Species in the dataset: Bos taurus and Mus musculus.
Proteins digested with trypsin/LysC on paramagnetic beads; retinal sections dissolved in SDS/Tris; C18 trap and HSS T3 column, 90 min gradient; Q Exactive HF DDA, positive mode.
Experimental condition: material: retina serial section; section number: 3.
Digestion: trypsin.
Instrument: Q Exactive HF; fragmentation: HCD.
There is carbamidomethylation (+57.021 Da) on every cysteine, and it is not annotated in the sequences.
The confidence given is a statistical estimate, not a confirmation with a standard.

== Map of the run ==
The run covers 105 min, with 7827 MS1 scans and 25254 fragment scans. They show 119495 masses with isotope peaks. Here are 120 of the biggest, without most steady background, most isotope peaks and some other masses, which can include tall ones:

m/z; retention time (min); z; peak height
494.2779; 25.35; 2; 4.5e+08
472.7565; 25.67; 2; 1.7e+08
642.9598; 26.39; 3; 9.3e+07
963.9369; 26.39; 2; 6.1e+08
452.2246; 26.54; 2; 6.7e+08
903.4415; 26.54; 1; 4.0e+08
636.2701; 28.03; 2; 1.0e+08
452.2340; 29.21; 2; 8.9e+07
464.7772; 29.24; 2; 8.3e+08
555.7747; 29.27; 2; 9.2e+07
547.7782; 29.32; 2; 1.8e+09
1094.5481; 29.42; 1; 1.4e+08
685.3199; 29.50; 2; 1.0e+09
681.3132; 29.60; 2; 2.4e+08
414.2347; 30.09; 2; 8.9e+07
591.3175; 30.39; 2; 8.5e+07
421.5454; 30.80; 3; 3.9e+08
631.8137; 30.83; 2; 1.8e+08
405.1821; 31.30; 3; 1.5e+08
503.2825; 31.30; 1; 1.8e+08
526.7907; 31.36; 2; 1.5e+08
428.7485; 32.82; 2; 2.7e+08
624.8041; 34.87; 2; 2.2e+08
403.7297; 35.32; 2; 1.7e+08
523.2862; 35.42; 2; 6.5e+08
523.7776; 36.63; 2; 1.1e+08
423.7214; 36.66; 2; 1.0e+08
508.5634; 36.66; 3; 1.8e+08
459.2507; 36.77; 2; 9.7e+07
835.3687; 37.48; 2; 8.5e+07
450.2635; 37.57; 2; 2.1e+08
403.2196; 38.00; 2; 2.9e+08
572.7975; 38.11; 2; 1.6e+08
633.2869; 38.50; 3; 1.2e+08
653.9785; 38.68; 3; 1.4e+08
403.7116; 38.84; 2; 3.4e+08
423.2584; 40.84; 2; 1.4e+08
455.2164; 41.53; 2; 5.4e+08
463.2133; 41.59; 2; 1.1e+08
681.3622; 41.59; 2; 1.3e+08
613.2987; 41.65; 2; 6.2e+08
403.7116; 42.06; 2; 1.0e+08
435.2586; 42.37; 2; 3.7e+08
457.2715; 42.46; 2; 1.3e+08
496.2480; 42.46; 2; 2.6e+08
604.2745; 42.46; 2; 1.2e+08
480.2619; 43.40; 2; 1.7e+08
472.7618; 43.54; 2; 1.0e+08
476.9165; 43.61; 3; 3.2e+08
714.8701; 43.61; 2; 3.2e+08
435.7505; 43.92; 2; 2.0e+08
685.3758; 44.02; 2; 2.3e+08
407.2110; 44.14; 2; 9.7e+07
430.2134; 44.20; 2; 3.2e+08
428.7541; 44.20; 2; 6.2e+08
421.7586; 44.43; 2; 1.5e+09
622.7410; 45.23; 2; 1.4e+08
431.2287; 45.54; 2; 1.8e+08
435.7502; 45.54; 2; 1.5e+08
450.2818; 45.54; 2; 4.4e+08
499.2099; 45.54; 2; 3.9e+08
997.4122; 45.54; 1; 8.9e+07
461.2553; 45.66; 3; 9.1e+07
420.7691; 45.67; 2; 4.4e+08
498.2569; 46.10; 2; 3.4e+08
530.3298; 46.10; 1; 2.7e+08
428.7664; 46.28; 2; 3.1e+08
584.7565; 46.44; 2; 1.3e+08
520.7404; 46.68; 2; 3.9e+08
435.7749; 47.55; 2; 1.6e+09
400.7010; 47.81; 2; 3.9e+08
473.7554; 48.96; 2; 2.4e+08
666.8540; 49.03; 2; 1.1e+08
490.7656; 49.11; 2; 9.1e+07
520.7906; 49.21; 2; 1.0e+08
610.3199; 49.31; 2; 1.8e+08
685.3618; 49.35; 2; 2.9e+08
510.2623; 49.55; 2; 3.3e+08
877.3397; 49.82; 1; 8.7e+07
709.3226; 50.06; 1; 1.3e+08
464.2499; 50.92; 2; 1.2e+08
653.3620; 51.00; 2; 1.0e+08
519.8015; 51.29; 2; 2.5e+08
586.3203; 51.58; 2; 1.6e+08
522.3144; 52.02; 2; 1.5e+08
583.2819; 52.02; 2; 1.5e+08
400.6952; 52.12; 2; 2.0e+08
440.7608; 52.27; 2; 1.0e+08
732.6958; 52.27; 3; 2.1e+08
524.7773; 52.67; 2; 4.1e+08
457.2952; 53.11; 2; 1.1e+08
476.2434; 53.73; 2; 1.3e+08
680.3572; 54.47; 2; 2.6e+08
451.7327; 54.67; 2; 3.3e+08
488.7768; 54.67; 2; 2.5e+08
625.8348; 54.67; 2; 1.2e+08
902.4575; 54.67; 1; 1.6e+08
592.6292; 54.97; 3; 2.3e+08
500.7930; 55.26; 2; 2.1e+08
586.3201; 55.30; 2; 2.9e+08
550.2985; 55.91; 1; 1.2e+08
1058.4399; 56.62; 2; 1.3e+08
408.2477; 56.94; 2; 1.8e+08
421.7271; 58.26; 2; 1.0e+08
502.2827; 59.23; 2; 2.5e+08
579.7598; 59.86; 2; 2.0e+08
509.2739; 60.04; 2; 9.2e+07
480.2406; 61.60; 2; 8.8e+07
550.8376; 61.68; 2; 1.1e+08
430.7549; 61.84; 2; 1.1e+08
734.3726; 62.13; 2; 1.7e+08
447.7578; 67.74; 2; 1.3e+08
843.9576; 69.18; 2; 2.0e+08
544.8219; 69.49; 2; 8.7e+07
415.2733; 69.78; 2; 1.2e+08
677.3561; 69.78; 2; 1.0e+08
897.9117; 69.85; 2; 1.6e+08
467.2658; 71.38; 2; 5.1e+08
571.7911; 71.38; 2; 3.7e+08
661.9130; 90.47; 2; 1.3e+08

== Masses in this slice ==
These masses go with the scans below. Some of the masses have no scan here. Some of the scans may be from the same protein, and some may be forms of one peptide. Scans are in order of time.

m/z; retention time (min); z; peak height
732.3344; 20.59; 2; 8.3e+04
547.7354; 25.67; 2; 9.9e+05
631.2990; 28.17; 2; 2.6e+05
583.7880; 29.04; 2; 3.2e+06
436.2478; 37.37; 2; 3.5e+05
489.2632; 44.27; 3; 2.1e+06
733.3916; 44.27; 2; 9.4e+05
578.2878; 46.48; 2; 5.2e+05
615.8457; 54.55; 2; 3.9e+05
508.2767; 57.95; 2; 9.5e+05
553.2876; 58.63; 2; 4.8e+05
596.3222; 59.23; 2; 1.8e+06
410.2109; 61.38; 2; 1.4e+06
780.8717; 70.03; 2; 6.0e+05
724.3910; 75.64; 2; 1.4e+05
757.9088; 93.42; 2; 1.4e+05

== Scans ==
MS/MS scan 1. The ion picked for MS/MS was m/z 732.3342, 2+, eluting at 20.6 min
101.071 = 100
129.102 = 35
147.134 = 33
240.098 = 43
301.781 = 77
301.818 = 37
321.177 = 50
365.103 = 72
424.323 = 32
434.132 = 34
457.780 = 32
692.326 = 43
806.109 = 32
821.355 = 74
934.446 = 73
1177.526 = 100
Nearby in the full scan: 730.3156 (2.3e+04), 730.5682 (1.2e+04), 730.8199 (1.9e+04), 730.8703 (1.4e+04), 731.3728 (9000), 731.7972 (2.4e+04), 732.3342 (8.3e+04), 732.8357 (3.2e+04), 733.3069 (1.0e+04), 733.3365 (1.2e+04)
Suggested sequence: ASQGGELEQNESSK
Estimated probability: 0.90
Lower-ranked matches: n/a
Assigned peaks: 321.177 [y3], 692.326 [y6], 821.355 [y7], 934.446 [y8], 1177.526 [y11], 129.102 [y1-H2O], 101.071 [Q immonium]

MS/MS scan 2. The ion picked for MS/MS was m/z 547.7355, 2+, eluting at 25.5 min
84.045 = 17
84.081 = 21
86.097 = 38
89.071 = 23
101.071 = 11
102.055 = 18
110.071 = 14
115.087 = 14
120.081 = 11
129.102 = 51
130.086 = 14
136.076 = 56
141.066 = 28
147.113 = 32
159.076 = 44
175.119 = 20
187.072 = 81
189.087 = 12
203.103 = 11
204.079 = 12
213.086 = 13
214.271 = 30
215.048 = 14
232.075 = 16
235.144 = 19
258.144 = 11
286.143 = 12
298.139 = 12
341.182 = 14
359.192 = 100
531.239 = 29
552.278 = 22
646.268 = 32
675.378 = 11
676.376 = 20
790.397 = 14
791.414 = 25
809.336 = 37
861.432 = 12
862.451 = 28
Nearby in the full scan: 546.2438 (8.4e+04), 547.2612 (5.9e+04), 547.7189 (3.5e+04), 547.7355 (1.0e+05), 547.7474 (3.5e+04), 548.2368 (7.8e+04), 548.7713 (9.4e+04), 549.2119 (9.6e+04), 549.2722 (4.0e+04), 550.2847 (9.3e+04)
Suggested sequence: GEVYDGDPDK
Estimated probability: 0.99
Lower-ranked matches: n/a
Assigned peaks: 147.113 [y1], 359.192 [y3], 531.239 [y5], 646.268 [y6], 809.336 [y7], 187.072 [b2], 286.143 [b3], 129.102 [y1-H2O], 130.086 [y1-NH3], 341.182 [y3-H2O], 159.076 [a2], 258.144 [a3], 213.086 [int. DP], 84.045 [E-H2O immonium], 84.081 [K-NH3 immonium], 102.055 [E immonium], 136.076 [Y immonium]

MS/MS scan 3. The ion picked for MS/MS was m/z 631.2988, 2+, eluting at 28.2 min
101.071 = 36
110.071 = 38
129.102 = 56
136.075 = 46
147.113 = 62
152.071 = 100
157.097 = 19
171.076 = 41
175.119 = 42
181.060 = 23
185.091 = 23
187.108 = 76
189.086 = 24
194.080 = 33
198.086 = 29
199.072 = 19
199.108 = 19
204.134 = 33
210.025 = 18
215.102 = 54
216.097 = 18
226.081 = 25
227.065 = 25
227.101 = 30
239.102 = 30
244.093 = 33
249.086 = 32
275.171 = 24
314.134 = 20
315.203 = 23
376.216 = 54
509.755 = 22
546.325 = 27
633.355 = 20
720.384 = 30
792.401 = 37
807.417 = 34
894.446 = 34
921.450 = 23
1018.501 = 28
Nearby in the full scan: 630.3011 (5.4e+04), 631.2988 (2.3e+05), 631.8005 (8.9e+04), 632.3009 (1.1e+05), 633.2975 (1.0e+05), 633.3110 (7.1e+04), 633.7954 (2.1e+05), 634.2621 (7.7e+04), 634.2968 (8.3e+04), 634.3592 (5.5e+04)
Suggested sequence: QDPETNLSTEK
Estimated probability: 0.90
Lower-ranked matches: n/a
Assigned peaks: 147.113 [y1], 792.401 [y7], 921.450 [y8], 1018.501 [y9], 509.755 [y9++], 244.093 [b2], 129.102 [y1-H2O], 226.081 [b2-H2O], 227.065 [b2-NH3], 101.071 [a1], 216.097 [a2]

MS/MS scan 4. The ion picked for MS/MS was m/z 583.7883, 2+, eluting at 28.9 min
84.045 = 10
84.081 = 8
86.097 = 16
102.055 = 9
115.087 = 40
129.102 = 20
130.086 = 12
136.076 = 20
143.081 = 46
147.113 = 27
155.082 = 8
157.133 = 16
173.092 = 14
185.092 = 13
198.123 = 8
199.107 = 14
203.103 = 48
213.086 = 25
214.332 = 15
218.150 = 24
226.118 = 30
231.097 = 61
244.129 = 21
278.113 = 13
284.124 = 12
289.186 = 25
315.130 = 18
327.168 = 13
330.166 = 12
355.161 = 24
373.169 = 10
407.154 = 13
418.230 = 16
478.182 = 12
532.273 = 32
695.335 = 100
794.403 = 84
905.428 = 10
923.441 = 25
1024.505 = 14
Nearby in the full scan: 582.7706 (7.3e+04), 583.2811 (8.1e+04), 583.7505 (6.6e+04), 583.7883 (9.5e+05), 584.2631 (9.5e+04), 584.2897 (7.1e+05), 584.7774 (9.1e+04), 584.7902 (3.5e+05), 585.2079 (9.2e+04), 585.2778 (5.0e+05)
Suggested sequence: AATEVYNEAAK
Estimated probability: 0.99
Lower-ranked matches: n/a
Assigned peaks: 147.113 [y1], 218.150 [y2], 289.186 [y3], 418.230 [y4], 532.273 [y5], 695.335 [y6], 794.403 [y7], 923.441 [y8], 143.081 [b2], 244.129 [b3], 373.169 [b4], 129.102 [y1-H2O], 130.086 [y1-NH3], 905.428 [y8-H2O], 226.118 [b3-H2O], 355.161 [b4-H2O], 115.087 [a2], 155.082 [int. AT-H2O], 173.092 [int. AT], 203.103 [int. TE-CO], 213.086 [int. TE-H2O], 231.097 [int. TE], 278.113 [int. YN], 315.130 [int. NEA], 330.166 [int. TEV], 407.154 [int. YNE], 84.045 [E-H2O immonium], 84.081 [K-NH3 immonium], 102.055 [E immonium], 136.076 [Y immonium]

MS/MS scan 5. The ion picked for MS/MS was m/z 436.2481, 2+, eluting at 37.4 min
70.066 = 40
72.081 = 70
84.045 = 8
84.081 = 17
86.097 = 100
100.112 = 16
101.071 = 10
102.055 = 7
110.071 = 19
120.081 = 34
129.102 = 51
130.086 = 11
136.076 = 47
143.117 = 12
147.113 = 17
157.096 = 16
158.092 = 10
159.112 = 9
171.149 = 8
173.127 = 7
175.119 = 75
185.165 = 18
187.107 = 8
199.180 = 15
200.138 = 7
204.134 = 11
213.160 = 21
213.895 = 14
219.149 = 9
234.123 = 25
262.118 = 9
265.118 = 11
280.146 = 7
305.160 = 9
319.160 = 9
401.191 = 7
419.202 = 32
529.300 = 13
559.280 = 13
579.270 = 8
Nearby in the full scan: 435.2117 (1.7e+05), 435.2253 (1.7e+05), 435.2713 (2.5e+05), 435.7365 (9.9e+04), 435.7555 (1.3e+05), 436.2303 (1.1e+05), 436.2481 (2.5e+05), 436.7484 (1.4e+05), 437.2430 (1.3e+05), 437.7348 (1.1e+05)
Suggested sequence: GVVSPIDGK
Estimated probability: 0.98
Lower-ranked matches: n/a
Assigned peaks: 147.113 [y1], 204.134 [y2], 319.160 [y3], 529.300 [y5], 157.096 [b2], 130.086 [y1-NH3], 187.107 [y2-NH3], 129.102 [a2], 70.066 [P immonium], 72.081 [V immonium], 84.081 [K-NH3 immonium], 86.097 [L/I immonium]

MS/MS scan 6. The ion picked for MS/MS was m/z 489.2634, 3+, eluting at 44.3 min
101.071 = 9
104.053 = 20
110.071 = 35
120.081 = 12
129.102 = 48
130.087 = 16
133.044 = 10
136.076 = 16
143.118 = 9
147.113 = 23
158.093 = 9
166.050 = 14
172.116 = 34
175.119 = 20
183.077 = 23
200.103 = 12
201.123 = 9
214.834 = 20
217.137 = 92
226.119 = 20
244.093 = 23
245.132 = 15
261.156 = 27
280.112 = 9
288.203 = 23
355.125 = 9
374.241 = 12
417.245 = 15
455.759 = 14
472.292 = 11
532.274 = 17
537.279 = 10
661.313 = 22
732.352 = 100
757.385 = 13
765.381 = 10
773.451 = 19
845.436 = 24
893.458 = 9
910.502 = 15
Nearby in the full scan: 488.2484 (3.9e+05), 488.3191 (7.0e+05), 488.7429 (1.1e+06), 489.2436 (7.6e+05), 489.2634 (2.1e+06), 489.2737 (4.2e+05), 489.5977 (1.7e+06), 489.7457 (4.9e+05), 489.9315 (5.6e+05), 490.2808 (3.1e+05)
Suggested sequence: AQDQLHSALQLNK
Estimated probability: 0.99
Lower-ranked matches: n/a
Assigned peaks: 147.113 [y1], 261.156 [y2], 374.241 [y3], 773.451 [y7], 910.502 [y8], 455.759 [y8++], 200.103 [b2], 129.102 [y1-H2O], 130.087 [y1-NH3], 183.077 [b2-NH3], 101.071 [Q immonium], 110.071 [H immonium]
Probably co-isolated: MLAEDELR, charge 2, m/z 488.74; its peaks: 175.119 [y1], 245.132 [b2], 288.203 [y2], 417.245 [y3], 532.274 [y4], 661.313 [y5], 732.352 [y6], 845.436 [y7]

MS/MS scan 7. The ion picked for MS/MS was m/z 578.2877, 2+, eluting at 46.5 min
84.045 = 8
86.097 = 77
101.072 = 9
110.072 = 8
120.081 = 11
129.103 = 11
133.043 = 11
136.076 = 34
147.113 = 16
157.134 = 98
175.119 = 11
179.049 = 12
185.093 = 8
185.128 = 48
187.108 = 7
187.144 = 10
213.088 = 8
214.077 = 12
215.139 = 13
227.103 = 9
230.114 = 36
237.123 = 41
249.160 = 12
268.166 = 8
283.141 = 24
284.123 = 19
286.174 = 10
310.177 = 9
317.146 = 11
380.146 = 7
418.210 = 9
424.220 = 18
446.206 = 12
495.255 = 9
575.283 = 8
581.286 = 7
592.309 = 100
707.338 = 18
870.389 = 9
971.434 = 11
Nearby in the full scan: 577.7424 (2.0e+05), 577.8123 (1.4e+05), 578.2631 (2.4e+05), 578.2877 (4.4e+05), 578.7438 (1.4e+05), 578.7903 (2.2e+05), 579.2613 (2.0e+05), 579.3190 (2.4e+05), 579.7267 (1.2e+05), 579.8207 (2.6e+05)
Suggested sequence: ALTYDPANYK
Estimated probability: 0.99
Lower-ranked matches: n/a
Assigned peaks: 147.113 [y1], 310.177 [y2], 424.220 [y3], 495.255 [y4], 592.309 [y5], 707.338 [y6], 870.389 [y7], 971.434 [y8], 185.128 [b2], 286.174 [b3], 129.103 [y1-H2O], 575.283 [y5-NH3], 268.166 [b3-H2O], 157.134 [a2], 185.093 [int. DP-CO], 187.144 [int. LT-CO], 213.088 [int. DP], 215.139 [int. LT], 283.141 [int. PAN], 284.123 [int. DPA], 380.146 [int. TYD], 446.206 [int. PANY], 86.097 [L/I immonium], 136.076 [Y immonium]

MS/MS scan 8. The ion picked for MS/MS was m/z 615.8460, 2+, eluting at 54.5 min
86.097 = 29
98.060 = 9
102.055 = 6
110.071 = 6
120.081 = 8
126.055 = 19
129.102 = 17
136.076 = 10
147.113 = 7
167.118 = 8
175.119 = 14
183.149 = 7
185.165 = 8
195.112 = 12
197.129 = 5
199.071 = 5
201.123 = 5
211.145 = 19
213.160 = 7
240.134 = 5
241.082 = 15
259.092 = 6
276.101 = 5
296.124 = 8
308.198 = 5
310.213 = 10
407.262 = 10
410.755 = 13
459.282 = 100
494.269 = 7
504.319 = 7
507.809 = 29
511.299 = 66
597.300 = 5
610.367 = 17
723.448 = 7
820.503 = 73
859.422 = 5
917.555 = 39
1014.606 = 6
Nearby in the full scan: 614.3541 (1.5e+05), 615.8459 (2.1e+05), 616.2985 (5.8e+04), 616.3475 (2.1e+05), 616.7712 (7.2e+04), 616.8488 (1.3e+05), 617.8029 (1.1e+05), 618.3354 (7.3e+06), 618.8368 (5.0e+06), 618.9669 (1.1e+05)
Suggested sequence: DTPPPLVPPAAR
Estimated probability: 0.99
Lower-ranked matches: n/a
Assigned peaks: 175.119 [y1], 511.299 [y5], 610.367 [y6], 723.448 [y7], 820.503 [y8], 410.755 [y8++], 917.555 [y9], 459.282 [y9++], 1014.606 [y10], 507.809 [y10++], 494.269 [y5-NH3], 199.071 [b2-H2O], 296.124 [b3-H2O], 167.118 [int. PP-CO], 183.149 [int. PL-CO], 185.165 [int. LV-CO], 195.112 [int. PP], 197.129 [int. VP], 211.145 [int. PL], 213.160 [int. LV], 240.134 [int. PAA], 308.198 [int. PPL], 310.213 [int. PLV], 407.262 [int. PPLV], 504.319 [int. PPPLV], 86.097 [L/I immonium]

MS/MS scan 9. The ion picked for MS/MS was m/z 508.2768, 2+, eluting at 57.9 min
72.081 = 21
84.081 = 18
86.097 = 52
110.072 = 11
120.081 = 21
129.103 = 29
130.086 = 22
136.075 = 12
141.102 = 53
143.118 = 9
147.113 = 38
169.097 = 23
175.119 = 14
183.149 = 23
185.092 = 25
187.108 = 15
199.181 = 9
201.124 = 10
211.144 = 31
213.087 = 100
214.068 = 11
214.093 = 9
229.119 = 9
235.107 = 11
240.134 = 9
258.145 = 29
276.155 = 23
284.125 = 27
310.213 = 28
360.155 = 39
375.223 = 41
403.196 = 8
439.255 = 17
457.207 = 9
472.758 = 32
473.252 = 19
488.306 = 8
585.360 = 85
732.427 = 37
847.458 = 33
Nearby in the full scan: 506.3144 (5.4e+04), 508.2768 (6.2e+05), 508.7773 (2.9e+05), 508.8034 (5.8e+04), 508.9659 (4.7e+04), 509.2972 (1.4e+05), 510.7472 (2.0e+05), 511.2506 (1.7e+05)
Suggested sequence: APDFPIVEK
Estimated probability: 0.99
Lower-ranked matches: n/a
Assigned peaks: 147.113 [y1], 276.155 [y2], 375.223 [y3], 488.306 [y4], 585.360 [y5], 732.427 [y6], 847.458 [y7], 472.758 [y8++], 169.097 [b2], 284.125 [b3], 129.103 [y1-H2O], 130.086 [y1-NH3], 258.145 [y2-H2O], 141.102 [a2], 183.149 [int. PI-CO], 185.092 [int. PD-CO], 201.124 [int. VE-CO], 211.144 [int. PI], 213.087 [int. PD], 229.119 [int. VE], 310.213 [int. PIV], 360.155 [int. PDF], 439.255 [int. PIVE], 457.207 [int. PDFP], 72.081 [V immonium], 84.081 [K-NH3 immonium], 86.097 [L/I immonium], 120.081 [F immonium], 214.093 [int. PD isotope]

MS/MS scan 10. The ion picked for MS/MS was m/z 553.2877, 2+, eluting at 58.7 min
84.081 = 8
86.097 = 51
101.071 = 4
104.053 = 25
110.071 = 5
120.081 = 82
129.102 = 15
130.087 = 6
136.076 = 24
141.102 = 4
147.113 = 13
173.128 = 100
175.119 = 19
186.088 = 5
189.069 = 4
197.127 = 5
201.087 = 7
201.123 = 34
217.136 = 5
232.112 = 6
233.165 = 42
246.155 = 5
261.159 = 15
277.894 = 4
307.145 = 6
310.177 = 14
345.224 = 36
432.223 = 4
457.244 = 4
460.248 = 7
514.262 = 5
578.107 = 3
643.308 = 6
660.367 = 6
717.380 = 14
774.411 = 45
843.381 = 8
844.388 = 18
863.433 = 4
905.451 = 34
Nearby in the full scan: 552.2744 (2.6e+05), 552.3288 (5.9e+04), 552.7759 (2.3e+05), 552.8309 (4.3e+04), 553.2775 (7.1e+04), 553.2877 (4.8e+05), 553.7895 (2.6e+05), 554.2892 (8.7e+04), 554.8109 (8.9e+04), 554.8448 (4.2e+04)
Suggested sequence: SIMGGSIDGLR
Estimated probability: 0.99
Lower-ranked matches: n/a
Assigned peaks: 175.119 [y1], 345.224 [y3], 460.248 [y4], 660.367 [y6], 774.411 [y8], 905.451 [y9], 201.123 [b2], 173.128 [a2], 189.069 [int. MG], 86.097 [L/I immonium], 104.053 [M immonium]

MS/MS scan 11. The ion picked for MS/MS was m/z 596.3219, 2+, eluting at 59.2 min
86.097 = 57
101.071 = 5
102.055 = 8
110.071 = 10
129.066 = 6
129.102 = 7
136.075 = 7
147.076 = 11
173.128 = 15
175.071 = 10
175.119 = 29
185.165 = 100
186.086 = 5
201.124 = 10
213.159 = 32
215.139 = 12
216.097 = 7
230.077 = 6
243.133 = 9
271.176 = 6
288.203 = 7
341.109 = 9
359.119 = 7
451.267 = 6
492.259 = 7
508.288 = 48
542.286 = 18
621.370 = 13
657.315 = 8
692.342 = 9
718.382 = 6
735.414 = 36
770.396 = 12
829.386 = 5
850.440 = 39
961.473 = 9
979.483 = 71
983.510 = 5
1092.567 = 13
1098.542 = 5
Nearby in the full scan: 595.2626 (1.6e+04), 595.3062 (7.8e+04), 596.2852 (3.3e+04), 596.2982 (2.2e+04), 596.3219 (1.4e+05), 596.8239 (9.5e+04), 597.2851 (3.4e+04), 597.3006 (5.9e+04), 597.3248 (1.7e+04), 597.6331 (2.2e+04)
Suggested sequence: VLEDNIGYLR
Estimated probability: 0.99
Lower-ranked matches: n/a
Assigned peaks: 175.119 [y1], 288.203 [y2], 451.267 [y3], 508.288 [y4], 621.370 [y5], 735.414 [y6], 850.440 [y7], 979.483 [y8], 1092.567 [y9], 213.159 [b2], 271.176 [y2-NH3], 718.382 [y6-NH3], 961.473 [y8-H2O], 185.165 [a2], 215.139 [int. LE-CO], 230.077 [int. DN], 243.133 [int. LE], 341.109 [int. EDN-H2O], 359.119 [int. EDN], 86.097 [L/I immonium], 102.055 [E immonium], 136.075 [Y immonium]

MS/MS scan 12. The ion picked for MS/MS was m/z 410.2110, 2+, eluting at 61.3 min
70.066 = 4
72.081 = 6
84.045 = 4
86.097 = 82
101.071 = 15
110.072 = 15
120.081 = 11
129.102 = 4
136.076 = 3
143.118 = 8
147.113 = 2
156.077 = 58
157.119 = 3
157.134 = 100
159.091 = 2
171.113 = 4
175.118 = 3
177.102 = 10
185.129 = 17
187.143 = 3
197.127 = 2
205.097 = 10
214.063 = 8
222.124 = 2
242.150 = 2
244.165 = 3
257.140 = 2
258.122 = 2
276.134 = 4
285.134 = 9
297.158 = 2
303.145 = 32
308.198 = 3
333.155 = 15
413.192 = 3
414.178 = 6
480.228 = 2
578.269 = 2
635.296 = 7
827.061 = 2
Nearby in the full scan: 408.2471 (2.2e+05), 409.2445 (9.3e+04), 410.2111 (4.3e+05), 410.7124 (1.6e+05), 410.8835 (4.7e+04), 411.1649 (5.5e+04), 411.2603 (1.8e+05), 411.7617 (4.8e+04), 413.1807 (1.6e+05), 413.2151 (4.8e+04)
Suggested sequence: ALGFQFH
Estimated probability: 0.85
Lower-ranked matches: n/a
Assigned peaks: 156.077 [y1], 303.145 [y2], 578.269 [y4], 635.296 [y5], 185.129 [b2], 242.150 [b3], 285.134 [y2-H2O], 413.192 [y3-H2O], 414.178 [y3-NH3], 157.134 [a2], 143.118 [int. LG-CO], 171.113 [int. LG], 177.102 [int. GF-CO], 205.097 [int. GF], 276.134 [int. FQ], 333.155 [int. GFQ], 480.228 [int. GFQF], 84.045 [Q-NH3 immonium], 86.097 [L/I immonium], 101.071 [Q immonium], 110.072 [H immonium], 120.081 [F immonium]

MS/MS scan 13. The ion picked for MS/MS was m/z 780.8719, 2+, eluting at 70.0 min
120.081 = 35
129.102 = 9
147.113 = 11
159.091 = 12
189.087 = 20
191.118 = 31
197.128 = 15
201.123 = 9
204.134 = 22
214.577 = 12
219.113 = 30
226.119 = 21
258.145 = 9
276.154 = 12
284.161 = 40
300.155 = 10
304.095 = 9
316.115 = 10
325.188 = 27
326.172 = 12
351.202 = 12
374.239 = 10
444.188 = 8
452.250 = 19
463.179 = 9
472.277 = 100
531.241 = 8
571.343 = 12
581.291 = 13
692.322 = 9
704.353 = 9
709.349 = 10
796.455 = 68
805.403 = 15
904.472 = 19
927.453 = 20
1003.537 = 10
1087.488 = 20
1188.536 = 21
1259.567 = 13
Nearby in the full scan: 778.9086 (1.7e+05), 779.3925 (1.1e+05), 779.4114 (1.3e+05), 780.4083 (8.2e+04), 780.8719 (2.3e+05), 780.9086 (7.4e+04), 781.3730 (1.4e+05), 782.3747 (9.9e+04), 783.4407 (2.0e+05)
Suggested sequence: TSLATCFAQETFGK
Estimated probability: 0.99
Lower-ranked matches: n/a
Assigned peaks: 147.113 [y1], 204.134 [y2], 351.202 [y3], 452.250 [y4], 581.291 [y5], 709.349 [y6], 927.453 [y8], 1087.488 [y9], 1188.536 [y10], 1259.567 [y11], 189.087 [b2], 129.102 [y1-H2O], 692.322 [y6-NH3], 284.161 [b3-H2O], 120.081 [F immonium]
Probably co-isolated: FAEDMGIPQVPVEK, charge 2, m/z 780.39; its peaks: 219.113 [b2], 276.154 [y2], 463.179 [b4], 472.277 [y4], 571.343 [y5], 796.455 [y7]

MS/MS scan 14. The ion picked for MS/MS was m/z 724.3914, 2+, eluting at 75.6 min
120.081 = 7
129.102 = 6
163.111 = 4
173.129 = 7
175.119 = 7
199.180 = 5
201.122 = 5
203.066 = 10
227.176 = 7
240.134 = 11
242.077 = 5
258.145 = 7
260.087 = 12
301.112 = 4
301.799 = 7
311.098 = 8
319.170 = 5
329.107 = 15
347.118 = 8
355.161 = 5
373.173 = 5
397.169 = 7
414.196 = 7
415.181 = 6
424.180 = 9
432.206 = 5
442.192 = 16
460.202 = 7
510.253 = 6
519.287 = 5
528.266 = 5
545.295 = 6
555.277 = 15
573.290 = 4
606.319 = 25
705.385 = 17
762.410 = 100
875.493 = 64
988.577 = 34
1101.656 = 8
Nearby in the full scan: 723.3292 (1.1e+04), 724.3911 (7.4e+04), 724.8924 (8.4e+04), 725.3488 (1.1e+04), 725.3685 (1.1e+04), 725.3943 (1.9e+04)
Suggested sequence: SDGSLLLGVSSLSGR
Estimated probability: 0.99
Lower-ranked matches: n/a
Assigned peaks: 175.119 [y1], 319.170 [y3], 519.287 [y5], 606.319 [y6], 705.385 [y7], 762.410 [y8], 875.493 [y9], 988.577 [y10], 1101.656 [y11], 203.066 [b2], 260.087 [b3], 347.118 [b4], 460.202 [b5], 573.290 [b6], 242.077 [b3-H2O], 329.107 [b4-H2O], 442.192 [b5-H2O], 555.277 [b6-H2O], 432.206 [a5], 545.295 [a6], 173.129 [int. SL-CO], 199.180 [int. LL-CO], 201.122 [int. SL], 227.176 [int. LL], 240.134 [int. GSL-H2O], 258.145 [int. GSL], 373.173 [int. DGSL]

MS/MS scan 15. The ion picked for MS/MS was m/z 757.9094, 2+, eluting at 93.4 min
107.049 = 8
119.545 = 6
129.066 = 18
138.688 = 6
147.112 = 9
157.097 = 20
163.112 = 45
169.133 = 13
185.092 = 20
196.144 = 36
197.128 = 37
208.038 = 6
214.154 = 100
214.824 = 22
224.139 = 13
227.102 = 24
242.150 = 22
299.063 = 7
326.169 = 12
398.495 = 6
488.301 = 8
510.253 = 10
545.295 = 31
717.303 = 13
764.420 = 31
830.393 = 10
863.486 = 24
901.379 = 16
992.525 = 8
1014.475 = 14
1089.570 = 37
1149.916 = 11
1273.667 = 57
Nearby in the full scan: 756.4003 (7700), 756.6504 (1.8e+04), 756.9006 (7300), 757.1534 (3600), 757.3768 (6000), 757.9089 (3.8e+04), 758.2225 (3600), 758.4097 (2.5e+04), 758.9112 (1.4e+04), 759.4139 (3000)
Suggested sequence: QIPSPEVFEDLIK
Estimated probability: 0.99
Lower-ranked matches: n/a
Assigned peaks: 147.112 [y1], 488.301 [y4], 764.420 [y6], 863.486 [y7], 992.525 [y8], 1089.570 [y9], 545.295 [y9++], 1273.667 [y11], 242.150 [b2], 224.139 [b2-H2O], 214.154 [a2], 157.097 [int. PS-CO], 185.092 [int. PS], 227.102 [int. PE], 326.169 [int. PEV], 510.253 [int. PSPEV], 717.303 [int. PEVFED]

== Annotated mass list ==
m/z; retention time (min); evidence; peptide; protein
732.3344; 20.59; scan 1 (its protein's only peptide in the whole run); ASQGGELEQNESSK; Secisbp2 (rests on one peptide)
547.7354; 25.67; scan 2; GEVYDGDPDK; Timm44
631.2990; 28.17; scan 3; QDPETNLSTEK; Kif1b
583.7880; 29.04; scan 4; AATEVYNEAAK; Bbs4
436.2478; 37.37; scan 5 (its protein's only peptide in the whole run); GVVSPIDGK; Zfyve9 (rests on one peptide)
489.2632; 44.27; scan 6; AQDQLHSALQLNK; Bbs4
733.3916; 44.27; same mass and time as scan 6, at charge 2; AQDQLHSALQLNK; Bbs4
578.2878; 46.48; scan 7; ALTYDPANYK; Bbs4
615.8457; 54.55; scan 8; DTPPPLVPPAAR; Wdr77
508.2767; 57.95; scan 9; APDFPIVEK; Bbs4
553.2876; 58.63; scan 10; SIMGGSIDGLR; Sec31a
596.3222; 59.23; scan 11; VLEDNIGYLR; Rbp3
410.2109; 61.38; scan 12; ALGFQFH; Timm44
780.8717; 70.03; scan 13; TSLATCFAQETFGK; Rab28
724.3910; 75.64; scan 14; SDGSLLLGVSSLSGR; Wdr77
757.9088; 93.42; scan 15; QIPSPEVFEDLIK; Rbp3

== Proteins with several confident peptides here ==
- Scans 2 and 12: 2 peptides of Mitochondrial import inner membrane translocase subunit TIM44 (Timm44, O35857). These scans cover residues 360-366 and 406-415 of its 452 residues.
- Scans 4, 6, 7 and 9: 4 peptides of BBSome complex member BBS4 (Bbs4, Q8C1Z7). These scans cover residues 26-34, 119-129, 154-166 and 228-237 of its 520 residues.
- Scans 8 and 14: 2 peptides of Methylosome protein WDR77 (Wdr77, Q99J09). These scans cover residues 4-15 and 38-52 of its 342 residues.
- Scans 11 and 15: 2 peptides of Retinol-binding protein 3 (Rbp3, P49194). These scans cover residues 1016-1028 and 1035-1044 of its 1234 residues.